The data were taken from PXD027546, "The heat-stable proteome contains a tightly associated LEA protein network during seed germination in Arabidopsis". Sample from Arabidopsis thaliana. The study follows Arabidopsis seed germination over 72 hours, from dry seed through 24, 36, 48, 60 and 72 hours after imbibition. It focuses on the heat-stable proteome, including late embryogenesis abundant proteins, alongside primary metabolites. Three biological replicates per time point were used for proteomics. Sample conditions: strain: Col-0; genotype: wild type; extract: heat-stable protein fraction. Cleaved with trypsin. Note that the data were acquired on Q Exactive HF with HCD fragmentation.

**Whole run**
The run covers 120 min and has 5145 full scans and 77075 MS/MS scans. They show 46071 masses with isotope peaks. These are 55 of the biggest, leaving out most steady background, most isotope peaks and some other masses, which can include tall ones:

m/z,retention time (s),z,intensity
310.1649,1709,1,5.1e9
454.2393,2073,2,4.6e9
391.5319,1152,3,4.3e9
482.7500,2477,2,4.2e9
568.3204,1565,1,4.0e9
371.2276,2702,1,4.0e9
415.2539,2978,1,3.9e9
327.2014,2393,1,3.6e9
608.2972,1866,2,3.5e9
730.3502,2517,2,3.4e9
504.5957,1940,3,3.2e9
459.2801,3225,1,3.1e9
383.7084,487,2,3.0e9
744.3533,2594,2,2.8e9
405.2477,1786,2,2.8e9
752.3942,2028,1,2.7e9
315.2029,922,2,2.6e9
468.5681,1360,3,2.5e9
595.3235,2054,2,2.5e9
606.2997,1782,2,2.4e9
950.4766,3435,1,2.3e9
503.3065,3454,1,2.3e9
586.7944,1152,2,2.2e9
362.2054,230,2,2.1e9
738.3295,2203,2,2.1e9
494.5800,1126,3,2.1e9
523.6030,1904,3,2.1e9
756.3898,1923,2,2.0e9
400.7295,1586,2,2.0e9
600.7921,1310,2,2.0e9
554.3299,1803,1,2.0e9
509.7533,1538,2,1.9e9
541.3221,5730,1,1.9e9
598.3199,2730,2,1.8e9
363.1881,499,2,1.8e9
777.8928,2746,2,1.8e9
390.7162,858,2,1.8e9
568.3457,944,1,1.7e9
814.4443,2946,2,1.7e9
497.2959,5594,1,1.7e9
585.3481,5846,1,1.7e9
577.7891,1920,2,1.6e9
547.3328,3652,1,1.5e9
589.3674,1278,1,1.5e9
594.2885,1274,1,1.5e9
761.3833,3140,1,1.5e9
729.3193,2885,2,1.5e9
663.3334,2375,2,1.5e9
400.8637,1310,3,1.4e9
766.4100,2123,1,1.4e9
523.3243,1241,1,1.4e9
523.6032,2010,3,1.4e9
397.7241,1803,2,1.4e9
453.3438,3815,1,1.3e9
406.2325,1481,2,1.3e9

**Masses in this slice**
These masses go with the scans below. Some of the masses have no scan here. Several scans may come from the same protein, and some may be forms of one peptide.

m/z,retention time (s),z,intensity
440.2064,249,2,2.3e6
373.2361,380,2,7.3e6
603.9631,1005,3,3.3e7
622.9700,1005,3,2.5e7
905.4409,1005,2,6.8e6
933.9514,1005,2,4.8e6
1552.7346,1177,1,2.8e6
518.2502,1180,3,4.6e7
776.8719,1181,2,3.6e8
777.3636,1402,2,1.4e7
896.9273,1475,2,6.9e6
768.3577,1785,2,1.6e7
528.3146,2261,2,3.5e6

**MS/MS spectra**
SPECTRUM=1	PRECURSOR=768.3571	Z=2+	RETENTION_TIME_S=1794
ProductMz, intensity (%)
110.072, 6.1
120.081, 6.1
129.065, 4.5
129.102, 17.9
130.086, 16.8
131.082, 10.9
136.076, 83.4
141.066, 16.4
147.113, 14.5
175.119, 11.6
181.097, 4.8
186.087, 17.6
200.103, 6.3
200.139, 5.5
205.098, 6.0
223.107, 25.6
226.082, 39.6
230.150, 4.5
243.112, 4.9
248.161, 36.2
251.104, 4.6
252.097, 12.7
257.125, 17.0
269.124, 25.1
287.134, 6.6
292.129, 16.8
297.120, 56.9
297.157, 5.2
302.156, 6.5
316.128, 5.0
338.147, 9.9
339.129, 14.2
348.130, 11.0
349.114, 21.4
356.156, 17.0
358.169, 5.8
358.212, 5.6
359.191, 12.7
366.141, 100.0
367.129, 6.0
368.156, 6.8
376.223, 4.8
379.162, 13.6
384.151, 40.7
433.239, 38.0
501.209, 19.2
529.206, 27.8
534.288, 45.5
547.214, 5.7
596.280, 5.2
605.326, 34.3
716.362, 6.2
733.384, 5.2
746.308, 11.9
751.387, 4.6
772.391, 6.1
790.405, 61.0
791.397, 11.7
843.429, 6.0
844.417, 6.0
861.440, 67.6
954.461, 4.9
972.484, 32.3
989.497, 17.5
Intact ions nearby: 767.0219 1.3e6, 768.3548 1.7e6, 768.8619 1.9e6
Peak annotations: 147.113 (y1) | 248.161 (y2) | 376.223 (y3) | 433.239 (y4) | 534.288 (y5) | 605.326 (y6) | 733.384 (y7) | 790.405 (y8) | 861.440 (y9) | 989.497 (y10) | 226.082 (b2) | 297.120 (b3) | 384.151 (b4) | 547.214 (b5) | 746.308 (b7) | 129.102 (y1-H2O) | 130.086 (y1-NH3) | 230.150 (y2-H2O) | 358.212 (y3-H2O) | 359.191 (y3-NH3) | 716.362 (y7-NH3) | 772.391 (y8-H2O) | 843.429 (y9-H2O) | 844.417 (y9-NH3) | 366.141 (b4-H2O) | 529.206 (b5-H2O) | 269.124 (a3) | 356.156 (a4) | 129.065 (int. AG) | 186.087 (int. NA) | 200.103 (int. QA) | 223.107 (int. SY-CO) | 251.104 (int. SY) | 257.125 (int. QAG) | 287.134 (int. TGQ) | 292.129 (int. YQ) | 358.169 (int. GQAT) | 379.162 (int. SYQ) | 136.076 (immonium Y)
Best candidate: [Gln->pyro-Glu]-QNASYQAGQATGQTK [high]
Source protein: AT3g02480/F16B3_11 (ABR, Q9M892)

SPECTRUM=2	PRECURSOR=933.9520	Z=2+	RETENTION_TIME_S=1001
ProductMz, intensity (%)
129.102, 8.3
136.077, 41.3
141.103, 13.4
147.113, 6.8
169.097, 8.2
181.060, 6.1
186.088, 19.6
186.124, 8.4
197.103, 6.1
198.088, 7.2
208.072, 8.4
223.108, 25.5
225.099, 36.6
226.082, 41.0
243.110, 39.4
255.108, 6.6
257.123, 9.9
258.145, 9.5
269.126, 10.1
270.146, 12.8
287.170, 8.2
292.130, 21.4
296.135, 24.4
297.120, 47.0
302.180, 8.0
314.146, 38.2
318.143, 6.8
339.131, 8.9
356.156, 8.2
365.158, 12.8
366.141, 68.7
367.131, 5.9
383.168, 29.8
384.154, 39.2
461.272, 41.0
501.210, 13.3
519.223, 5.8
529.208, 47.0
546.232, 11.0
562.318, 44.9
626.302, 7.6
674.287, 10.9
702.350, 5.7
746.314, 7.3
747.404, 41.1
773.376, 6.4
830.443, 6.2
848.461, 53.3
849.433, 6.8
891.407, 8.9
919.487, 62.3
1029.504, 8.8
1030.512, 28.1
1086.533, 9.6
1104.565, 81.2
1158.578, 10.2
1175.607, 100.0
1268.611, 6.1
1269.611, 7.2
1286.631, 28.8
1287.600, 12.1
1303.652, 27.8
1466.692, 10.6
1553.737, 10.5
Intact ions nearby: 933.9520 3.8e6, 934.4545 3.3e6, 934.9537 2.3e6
Peak annotations: 147.113 (y1) | 461.272 (y3) | 562.318 (y4) | 747.404 (y6) | 848.461 (y7) | 919.487 (y8) | 1104.565 (y10) | 1175.607 (y11) | 1303.652 (y12) | 1553.737 (y14) | 243.110 (b2) | 314.146 (b3) | 129.102 (y1-H2O) | 258.145 (y2-H2O) | 830.443 (y7-H2O) | 1030.512 (y9-NH3) | 1158.578 (y11-NH3) | 1286.631 (y12-NH3) | 225.099 (b2-H2O) | 226.082 (b2-NH3) | 296.135 (b3-H2O) | 297.120 (b3-NH3) | 383.168 (b4-H2O) | 384.154 (b4-NH3) | 546.232 (b5-H2O) | 674.287 (b6-H2O) | 746.314 (b7-NH3) | 186.088 (int. NA) | 257.123 (int. QAG) | 287.170 (int. TK[Carbamidomethyl]) | 292.130 (int. YQ) | 136.077 (immonium Y)
Best candidate: QNASYQAGQATGQTK[Carbamidomethyl]EK [low]; QNASYQAGQATGQTKE[Carbamidomethyl]K [very low]
Positional isomers that this scan does not fully resolve.
Source protein: AT3g02480/F16B3_11 (ABR, Q9M892), if the peptide is right

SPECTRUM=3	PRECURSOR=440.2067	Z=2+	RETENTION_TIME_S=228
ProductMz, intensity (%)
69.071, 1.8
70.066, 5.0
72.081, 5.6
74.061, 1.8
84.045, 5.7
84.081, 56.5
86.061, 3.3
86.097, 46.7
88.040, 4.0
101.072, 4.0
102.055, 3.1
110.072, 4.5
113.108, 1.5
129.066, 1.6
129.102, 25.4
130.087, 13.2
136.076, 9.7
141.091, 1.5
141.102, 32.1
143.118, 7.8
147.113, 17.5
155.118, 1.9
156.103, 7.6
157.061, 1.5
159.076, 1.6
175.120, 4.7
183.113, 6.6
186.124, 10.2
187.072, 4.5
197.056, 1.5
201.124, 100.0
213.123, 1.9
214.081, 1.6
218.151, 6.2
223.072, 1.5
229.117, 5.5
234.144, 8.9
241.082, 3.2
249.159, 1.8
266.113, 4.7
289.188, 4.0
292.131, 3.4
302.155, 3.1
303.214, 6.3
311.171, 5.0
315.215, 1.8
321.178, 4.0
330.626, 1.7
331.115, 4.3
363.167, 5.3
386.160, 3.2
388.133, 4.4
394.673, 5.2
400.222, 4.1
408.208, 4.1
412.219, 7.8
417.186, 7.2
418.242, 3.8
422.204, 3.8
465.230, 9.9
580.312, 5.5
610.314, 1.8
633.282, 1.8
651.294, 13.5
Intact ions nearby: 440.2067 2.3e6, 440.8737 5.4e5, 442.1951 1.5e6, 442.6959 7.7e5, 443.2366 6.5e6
Peak annotations: 147.113 (y1) | 234.144 (y2) | 321.178 (y3) | 408.208 (y4) | 465.230 (y5) | 651.294 (y7) | 229.117 (b2) | 129.102 (y1-H2O) | 130.087 (y1-NH3) | 633.282 (y7-H2O) | 88.040 (a1) | 201.124 (a2) | 159.076 (int. GE-CO) | 187.072 (int. GE) | 84.045 (immonium E-H2O) | 84.081 (immonium K-NH3) | 86.097 (immonium L/I) | 102.055 (immonium E)
Best candidate: DIGEGSSSK [high]
Source protein: Dormancy-associated protein 1 (DRM1, B9DGG8)

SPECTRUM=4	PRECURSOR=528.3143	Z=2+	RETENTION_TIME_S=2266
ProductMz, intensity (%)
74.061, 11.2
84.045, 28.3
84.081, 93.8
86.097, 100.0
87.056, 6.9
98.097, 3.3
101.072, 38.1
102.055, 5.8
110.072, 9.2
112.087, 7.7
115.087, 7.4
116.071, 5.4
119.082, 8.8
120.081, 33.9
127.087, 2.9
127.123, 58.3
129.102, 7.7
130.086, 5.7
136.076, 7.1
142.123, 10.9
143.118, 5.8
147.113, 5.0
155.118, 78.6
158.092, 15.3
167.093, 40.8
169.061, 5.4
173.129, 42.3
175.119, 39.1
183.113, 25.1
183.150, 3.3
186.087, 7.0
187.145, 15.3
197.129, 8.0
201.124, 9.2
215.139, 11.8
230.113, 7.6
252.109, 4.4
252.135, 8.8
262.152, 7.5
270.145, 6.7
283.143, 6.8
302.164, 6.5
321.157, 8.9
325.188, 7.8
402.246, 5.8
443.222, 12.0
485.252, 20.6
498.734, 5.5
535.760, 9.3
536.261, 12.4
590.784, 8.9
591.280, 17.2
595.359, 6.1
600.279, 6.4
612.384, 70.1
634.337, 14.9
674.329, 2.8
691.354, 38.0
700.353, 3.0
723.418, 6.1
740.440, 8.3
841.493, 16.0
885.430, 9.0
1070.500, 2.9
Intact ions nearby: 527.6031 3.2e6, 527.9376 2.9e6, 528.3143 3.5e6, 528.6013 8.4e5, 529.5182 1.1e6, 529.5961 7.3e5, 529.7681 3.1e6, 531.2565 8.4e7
Peak annotations: 175.119 (y1) | 402.246 (y3) | 612.384 (y5) | 740.440 (y6) | 841.493 (y7) | 215.139 (b2) | 158.092 (y1-NH3) | 595.359 (y5-NH3) | 723.418 (y6-NH3) | 197.129 (b2-H2O) | 187.145 (a2) | 325.188 (int. PIN) | 74.061 (immonium T) | 84.045 (immonium Q-NH3) | 86.097 (immonium L/I) | 87.056 (immonium N) | 101.072 (immonium Q) | 112.087 (immonium R-NH3)
Best candidate: ITTQPINIR [high]
Source protein: Dormancy-associated protein 1 (DRM1, B9DGG8)

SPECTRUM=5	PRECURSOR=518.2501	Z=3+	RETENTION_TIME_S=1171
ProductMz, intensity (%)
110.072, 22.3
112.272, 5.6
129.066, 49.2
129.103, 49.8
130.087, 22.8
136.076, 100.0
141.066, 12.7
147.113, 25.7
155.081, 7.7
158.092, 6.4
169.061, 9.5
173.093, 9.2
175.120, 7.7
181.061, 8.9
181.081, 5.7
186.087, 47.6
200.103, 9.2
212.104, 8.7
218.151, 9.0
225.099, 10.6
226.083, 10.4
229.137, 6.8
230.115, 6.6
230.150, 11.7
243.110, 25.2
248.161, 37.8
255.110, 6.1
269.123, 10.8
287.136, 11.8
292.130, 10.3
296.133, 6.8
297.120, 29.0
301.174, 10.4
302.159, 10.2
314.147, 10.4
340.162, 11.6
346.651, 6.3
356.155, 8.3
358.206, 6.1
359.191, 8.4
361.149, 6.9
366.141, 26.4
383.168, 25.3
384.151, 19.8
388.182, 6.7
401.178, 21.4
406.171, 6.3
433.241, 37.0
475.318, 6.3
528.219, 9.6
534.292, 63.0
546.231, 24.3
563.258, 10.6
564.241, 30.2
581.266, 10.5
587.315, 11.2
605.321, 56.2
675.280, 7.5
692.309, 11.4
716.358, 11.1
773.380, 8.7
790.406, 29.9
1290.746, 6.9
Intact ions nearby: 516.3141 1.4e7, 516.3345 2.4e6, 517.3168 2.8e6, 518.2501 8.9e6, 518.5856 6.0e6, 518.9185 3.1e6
Relative to scan 1, this peptide measures about 17.03 Da heavier. Recurring here: scan 1's y1, y2, y4, y5, y6 and y8. Moved by the same mass: that scan's b2 to 243.110, b3 to 314.147, b4 to 401.178, b5 to 564.241.
Peak annotations: 147.113 (y1) | 248.161 (y2) | 433.241 (y4) | 534.292 (y5) | 605.321 (y6) | 790.406 (y8) | 243.110 (b2) | 314.147 (b3) | 401.178 (b4) | 564.241 (b5) | 692.309 (b6) | 129.103 (y1-H2O) | 130.087 (y1-NH3) | 230.150 (y2-H2O) | 358.206 (y3-H2O) | 359.191 (y3-NH3) | 587.315 (y6-H2O) | 716.358 (y7-NH3) | 773.380 (y8-NH3) | 225.099 (b2-H2O) | 226.083 (b2-NH3) | 296.133 (b3-H2O) | 297.120 (b3-NH3) | 383.168 (b4-H2O) | 384.151 (b4-NH3) | 546.231 (b5-H2O) | 675.280 (b6-NH3) | 129.066 (int. AG) | 155.081 (int. AT-H2O) | 158.092 (int. NA-CO) | 173.093 (int. AT) | 186.087 (int. NA) | 200.103 (int. QA) | 212.104 (int. QT-H2O) | 230.115 (int. QT) | 269.123 (int. TGQ-H2O) | 287.136 (int. TGQ) | 292.130 (int. YQ) | 388.182 (int. TGQT) | 136.076 (immonium Y)
Best candidate: QNASYQAGQATGQTK [high]
Source protein: AT3g02480/F16B3_11 (ABR, Q9M892)

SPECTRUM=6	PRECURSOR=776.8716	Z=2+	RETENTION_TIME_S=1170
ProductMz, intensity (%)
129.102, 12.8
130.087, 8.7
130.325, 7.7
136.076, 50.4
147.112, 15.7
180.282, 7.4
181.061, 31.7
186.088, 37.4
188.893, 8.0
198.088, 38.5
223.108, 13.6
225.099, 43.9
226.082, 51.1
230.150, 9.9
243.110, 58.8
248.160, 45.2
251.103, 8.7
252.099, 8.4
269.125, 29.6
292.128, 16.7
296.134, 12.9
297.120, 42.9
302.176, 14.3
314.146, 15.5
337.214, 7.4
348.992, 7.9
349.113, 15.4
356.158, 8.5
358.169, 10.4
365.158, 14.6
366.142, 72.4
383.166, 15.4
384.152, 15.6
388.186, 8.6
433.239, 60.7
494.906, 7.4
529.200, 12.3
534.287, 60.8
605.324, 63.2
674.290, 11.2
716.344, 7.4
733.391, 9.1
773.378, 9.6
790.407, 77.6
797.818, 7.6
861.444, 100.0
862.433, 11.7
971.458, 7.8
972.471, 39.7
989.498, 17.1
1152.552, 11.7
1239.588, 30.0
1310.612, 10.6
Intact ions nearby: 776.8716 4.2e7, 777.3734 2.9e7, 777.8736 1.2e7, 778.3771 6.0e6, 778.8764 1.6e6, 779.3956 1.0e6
Same neutral mass as scan 5, at another charge and at about the same time. Shared peaks include scan 5's b2, b3, y1, y2, y4, y5, y6 and y8.
Peak annotations: 147.112 (y1) | 248.160 (y2) | 433.239 (y4) | 534.287 (y5) | 605.324 (y6) | 733.391 (y7) | 790.407 (y8) | 861.444 (y9) | 989.498 (y10) | 1152.552 (y11) | 1239.588 (y12) | 1310.612 (y13) | 243.110 (b2) | 314.146 (b3) | 129.102 (y1-H2O) | 130.087 (y1-NH3) | 230.150 (y2-H2O) | 716.344 (y7-NH3) | 773.378 (y8-NH3) | 972.471 (y10-NH3) | 225.099 (b2-H2O) | 226.082 (b2-NH3) | 296.134 (b3-H2O) | 297.120 (b3-NH3) | 383.166 (b4-H2O) | 384.152 (b4-NH3) | 674.290 (b6-H2O) | 186.088 (int. NA) | 223.108 (int. SY-CO) | 251.103 (int. SY) | 292.128 (int. YQ) | 358.169 (int. GQAT) | 136.076 (immonium Y)
Best candidate: QNASYQAGQATGQTK [high]
Source protein: AT3g02480/F16B3_11 (ABR, Q9M892)

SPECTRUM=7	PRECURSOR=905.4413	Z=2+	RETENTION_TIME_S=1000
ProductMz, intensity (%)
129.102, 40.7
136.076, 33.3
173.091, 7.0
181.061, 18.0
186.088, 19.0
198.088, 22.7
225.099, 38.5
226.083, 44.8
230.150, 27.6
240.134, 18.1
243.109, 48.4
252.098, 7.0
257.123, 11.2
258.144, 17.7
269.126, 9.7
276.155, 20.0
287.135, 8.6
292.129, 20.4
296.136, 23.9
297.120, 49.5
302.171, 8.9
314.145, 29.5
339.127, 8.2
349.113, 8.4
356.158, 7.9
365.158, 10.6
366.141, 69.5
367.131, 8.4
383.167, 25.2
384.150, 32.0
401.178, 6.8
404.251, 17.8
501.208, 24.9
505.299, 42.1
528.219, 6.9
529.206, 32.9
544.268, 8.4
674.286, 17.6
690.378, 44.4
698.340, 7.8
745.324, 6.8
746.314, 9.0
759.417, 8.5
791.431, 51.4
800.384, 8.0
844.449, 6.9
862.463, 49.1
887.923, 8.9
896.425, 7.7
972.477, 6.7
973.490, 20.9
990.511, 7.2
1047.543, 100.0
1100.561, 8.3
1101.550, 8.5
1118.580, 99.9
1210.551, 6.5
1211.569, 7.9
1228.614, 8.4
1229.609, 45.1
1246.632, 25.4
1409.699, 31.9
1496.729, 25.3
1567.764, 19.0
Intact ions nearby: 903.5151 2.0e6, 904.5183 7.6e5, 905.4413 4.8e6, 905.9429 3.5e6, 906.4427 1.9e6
Relative to scan 6, the neutral mass is about 257.14 Da heavier. The peaks in common include scan 6's b2 and b3. Moved by the same mass: scan 6's y1 to 404.251 (y3 here), y2 to 505.299 (y4 here), y4 to 690.378 (y6 here), y5 to 791.431 (y7 here), y6 to 862.463 (y8 here).
Peak annotations: 276.155 (y2) | 404.251 (y3) | 505.299 (y4) | 690.378 (y6) | 791.431 (y7) | 862.463 (y8) | 990.511 (y9) | 1047.543 (y10) | 1118.580 (y11) | 1246.632 (y12) | 1409.699 (y13) | 1496.729 (y14) | 1567.764 (y15) | 243.109 (b2) | 314.145 (b3) | 401.178 (b4) | 129.102 (y1-H2O) | 258.144 (y2-H2O) | 844.449 (y8-H2O) | 973.490 (y9-NH3) | 1100.561 (y11-H2O) | 1101.550 (y11-NH3) | 1229.609 (y12-NH3) | 225.099 (b2-H2O) | 226.083 (b2-NH3) | 296.136 (b3-H2O) | 297.120 (b3-NH3) | 383.167 (b4-H2O) | 384.150 (b4-NH3) | 674.286 (b6-H2O) | 745.324 (b7-H2O) | 746.314 (b7-NH3) | 173.091 (int. AT) | 186.088 (int. NA) | 230.150 (int. TK) | 257.123 (int. QAG) | 269.126 (int. TGQ-H2O) | 287.135 (int. TGQ) | 292.129 (int. YQ) | 136.076 (immonium Y)
Best candidate: QNASYQAGQATGQTKEK [high]
Source protein: AT3g02480/F16B3_11 (ABR, Q9M892)

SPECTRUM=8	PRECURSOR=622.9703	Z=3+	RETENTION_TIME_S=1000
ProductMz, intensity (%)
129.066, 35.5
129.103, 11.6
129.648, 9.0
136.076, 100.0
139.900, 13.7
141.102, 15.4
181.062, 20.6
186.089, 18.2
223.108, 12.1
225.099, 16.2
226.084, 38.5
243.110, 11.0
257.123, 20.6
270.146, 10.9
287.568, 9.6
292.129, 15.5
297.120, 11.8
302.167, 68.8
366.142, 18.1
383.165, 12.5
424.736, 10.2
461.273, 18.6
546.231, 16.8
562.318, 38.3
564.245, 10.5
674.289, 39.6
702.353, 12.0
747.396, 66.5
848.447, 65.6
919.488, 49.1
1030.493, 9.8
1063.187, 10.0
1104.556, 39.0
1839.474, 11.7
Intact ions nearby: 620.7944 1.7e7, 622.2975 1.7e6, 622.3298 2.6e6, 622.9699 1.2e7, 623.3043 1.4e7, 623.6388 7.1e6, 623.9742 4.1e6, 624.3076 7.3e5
Peak annotations: 461.273 (y3) | 562.318 (y4) | 747.396 (y6) | 848.447 (y7) | 919.488 (y8) | 1104.556 (y10) | 243.110 (b2) | 564.245 (b5) | 129.103 (y1-H2O) | 225.099 (b2-H2O) | 226.084 (b2-NH3) | 297.120 (b3-NH3) | 383.165 (b4-H2O) | 546.231 (b5-H2O) | 674.289 (b6-H2O) | 129.066 (int. AG) | 186.089 (int. NA) | 257.123 (int. QAG) | 292.129 (int. YQ) | 136.076 (immonium Y)
Best candidate: QNASYQAGQATGQTKE[Carbamidomethyl]K [low]; QNASYQAGQATGQTK[Carbamidomethyl]EK [very low]
Positional isomers that this scan does not fully resolve.
Source protein: AT3g02480/F16B3_11 (ABR, Q9M892), if the peptide is right

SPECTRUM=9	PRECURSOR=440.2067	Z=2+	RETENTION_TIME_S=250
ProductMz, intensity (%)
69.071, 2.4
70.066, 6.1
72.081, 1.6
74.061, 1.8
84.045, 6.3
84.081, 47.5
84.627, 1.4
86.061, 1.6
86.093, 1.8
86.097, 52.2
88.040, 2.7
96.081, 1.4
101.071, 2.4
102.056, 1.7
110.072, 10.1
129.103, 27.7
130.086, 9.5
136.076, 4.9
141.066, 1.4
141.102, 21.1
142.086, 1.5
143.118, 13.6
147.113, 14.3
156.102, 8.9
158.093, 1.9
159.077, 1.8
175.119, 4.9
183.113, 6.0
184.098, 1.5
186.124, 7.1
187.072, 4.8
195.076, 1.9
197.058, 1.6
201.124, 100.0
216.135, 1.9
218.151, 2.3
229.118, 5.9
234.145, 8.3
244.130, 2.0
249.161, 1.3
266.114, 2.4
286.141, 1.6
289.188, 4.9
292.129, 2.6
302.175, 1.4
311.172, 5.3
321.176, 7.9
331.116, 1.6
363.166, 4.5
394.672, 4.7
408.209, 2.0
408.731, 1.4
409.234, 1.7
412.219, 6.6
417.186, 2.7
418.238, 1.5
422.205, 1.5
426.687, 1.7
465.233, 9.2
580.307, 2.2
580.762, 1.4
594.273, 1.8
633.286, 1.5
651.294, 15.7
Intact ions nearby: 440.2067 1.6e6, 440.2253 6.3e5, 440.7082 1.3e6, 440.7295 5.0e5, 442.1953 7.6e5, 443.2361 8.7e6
The same precursor as scan 3 and at about the same time. The peaks in common include scan 3's b2, y1, y2, y3, y4, y5 and y7.
Peak annotations: 147.113 (y1) | 234.145 (y2) | 321.176 (y3) | 408.209 (y4) | 465.233 (y5) | 594.273 (y6) | 651.294 (y7) | 229.118 (b2) | 286.141 (b3) | 129.103 (y1-H2O) | 130.086 (y1-NH3) | 216.135 (y2-H2O) | 633.286 (y7-H2O) | 88.040 (a1) | 201.124 (a2) | 159.077 (int. GE-CO) | 187.072 (int. GE) | 84.045 (immonium E-H2O) | 84.081 (immonium K-NH3) | 86.097 (immonium L/I) | 102.056 (immonium E)
Best candidate: DIGEGSSSK [high]
Source protein: Dormancy-associated protein 1 (DRM1, B9DGG8)

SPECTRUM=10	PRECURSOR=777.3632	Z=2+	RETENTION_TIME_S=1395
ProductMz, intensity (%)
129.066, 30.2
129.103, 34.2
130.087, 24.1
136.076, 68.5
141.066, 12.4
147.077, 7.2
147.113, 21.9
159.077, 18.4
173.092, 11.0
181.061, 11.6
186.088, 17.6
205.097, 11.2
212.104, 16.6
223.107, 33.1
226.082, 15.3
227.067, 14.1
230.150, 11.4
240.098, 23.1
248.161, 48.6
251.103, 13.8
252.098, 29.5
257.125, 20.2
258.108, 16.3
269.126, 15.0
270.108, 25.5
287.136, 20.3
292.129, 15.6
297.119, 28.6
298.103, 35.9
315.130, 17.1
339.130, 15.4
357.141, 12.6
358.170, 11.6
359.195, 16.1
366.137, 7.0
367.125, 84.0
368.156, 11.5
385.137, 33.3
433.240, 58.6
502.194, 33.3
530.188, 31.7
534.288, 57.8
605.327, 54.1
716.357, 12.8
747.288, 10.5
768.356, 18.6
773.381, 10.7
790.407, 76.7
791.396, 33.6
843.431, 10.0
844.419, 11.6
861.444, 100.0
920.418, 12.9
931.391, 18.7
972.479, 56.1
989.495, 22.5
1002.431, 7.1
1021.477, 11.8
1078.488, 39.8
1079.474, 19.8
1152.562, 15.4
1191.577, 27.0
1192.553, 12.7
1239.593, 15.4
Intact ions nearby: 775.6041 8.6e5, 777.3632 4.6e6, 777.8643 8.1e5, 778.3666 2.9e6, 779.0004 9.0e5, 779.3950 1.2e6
Relative to scan 6, the neutral mass is about 0.98 Da heavier. The peaks in common include that scan's y4, y5, y6, y8, y9, y10, y11 and y12. Shifted by that mass: scan 6's b3 to 315.130.
Peak annotations: 147.113 (y1) | 248.161 (y2) | 433.240 (y4) | 534.288 (y5) | 605.327 (y6) | 790.407 (y8) | 861.444 (y9) | 989.495 (y10) | 1152.562 (y11) | 1239.593 (y12) | 315.130 (b3) | 129.103 (y1-H2O) | 130.087 (y1-NH3) | 230.150 (y2-H2O) | 359.195 (y3-NH3) | 716.357 (y7-NH3) | 773.381 (y8-NH3) | 843.431 (y9-H2O) | 844.419 (y9-NH3) | 972.479 (y10-NH3) | 226.082 (b2-H2O) | 227.067 (b2-NH3) | 297.119 (b3-H2O) | 298.103 (b3-NH3) | 385.137 (b4-NH3) | 747.288 (b7-NH3) | 931.391 (b9-H2O) | 1002.431 (b10-H2O) | 287.136 (a3) | 768.356 (prec-H2O²⁺) | 129.066 (int. AG) | 141.066 (int. AS-H2O) | 159.077 (int. AS) | 173.092 (int. AT) | 186.088 (int. GQ) | 223.107 (int. SY-CO) | 251.103 (int. SY) | 257.125 (int. QAG) | 292.129 (int. YQ) | 358.170 (int. GQAT) | 136.076 (immonium Y)
Best candidate: QN[Deamidated]ASYQAGQATGQTK [high]
Source protein: AT3g02480/F16B3_11 (ABR, Q9M892)

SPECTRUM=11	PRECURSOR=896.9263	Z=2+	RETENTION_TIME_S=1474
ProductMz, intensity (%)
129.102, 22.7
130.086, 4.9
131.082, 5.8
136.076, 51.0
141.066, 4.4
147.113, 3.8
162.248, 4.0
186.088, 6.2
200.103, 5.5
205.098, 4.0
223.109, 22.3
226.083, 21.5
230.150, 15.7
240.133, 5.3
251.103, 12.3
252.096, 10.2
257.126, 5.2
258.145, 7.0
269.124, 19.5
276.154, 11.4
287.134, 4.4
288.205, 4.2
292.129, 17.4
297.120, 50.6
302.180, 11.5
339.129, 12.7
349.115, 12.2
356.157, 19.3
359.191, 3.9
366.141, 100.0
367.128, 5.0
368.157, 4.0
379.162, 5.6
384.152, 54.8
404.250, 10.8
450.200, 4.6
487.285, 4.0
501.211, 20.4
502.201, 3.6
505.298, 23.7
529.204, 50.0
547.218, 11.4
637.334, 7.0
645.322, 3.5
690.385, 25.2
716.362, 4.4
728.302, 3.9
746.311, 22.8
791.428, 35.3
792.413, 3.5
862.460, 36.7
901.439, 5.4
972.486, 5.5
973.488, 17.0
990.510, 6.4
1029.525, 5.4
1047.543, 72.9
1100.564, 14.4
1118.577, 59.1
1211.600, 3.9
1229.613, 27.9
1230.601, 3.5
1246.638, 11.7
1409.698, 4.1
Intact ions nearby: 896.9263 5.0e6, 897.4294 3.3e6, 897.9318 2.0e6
Relative to scan 7, the neutral mass is about 17.03 Da lighter. Shared peaks include that scan's y6, y7, y8, y9, y10, y11, y12 and y13. Shifted by that mass: scan 7's b2 to 226.083, b3 to 297.120, b4 to 384.152.
Peak annotations: 147.113 (y1) | 276.154 (y2) | 404.250 (y3) | 505.298 (y4) | 690.385 (y6) | 791.428 (y7) | 862.460 (y8) | 990.510 (y9) | 1047.543 (y10) | 1118.577 (y11) | 1246.638 (y12) | 1409.698 (y13) | 226.083 (b2) | 297.120 (b3) | 384.152 (b4) | 547.218 (b5) | 746.311 (b7) | 129.102 (y1-H2O) | 130.086 (y1-NH3) | 258.145 (y2-H2O) | 487.285 (y4-H2O) | 973.488 (y9-NH3) | 1029.525 (y10-H2O) | 1100.564 (y11-H2O) | 1229.613 (y12-NH3) | 366.141 (b4-H2O) | 367.128 (b4-NH3) | 529.204 (b5-H2O) | 728.302 (b7-H2O) | 269.124 (a3) | 356.157 (a4) | 186.088 (int. NA) | 200.103 (int. QA) | 223.109 (int. SY-CO) | 230.150 (int. TK) | 251.103 (int. SY) | 257.126 (int. QAG) | 287.134 (int. TGQ) | 292.129 (int. YQ) | 359.191 (int. TKE) | 379.162 (int. SYQ) | 450.200 (int. ASYQ) | 136.076 (immonium Y)
Best candidate: [Gln->pyro-Glu]-QNASYQAGQATGQTKEK [high]
Source protein: AT3g02480/F16B3_11 (ABR, Q9M892)

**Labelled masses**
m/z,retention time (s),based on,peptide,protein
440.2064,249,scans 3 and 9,DIGEGSSSK,DRM1
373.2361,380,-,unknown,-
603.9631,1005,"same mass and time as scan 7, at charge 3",QNASYQAGQATGQTKEK,ABR
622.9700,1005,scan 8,QNASYQAGQATGQTKE[Carbamidomethyl]K (only a guess),"ABR, if the peptide is right"
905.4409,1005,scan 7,QNASYQAGQATGQTKEK,ABR
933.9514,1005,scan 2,QNASYQAGQATGQTK[Carbamidomethyl]EK (uncertain),"ABR, if the peptide is right"
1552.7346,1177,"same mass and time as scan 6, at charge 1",QNASYQAGQATGQTK,ABR
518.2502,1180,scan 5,QNASYQAGQATGQTK,ABR
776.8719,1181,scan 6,QNASYQAGQATGQTK,ABR
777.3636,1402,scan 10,QN[Deamidated]ASYQAGQATGQTK,ABR
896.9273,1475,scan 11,[Gln->pyro-Glu]-QNASYQAGQATGQTKEK,ABR
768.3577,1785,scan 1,[Gln->pyro-Glu]-QNASYQAGQATGQTK,ABR
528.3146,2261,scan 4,ITTQPINIR,DRM1

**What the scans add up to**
- Scans 1, 5, 6, 7, 10 and 11: 2 peptides of AT3g02480/F16B3_11 (ABR, Q9M892). These scans cover residues 5-21 of its 68 residues. Scans 2 and 8 may belong here too.
- Scans 3, 4 and 9: 2 peptides of Dormancy-associated protein 1 (DRM1, B9DGG8). These scans cover residues 27-44 of its 132 residues.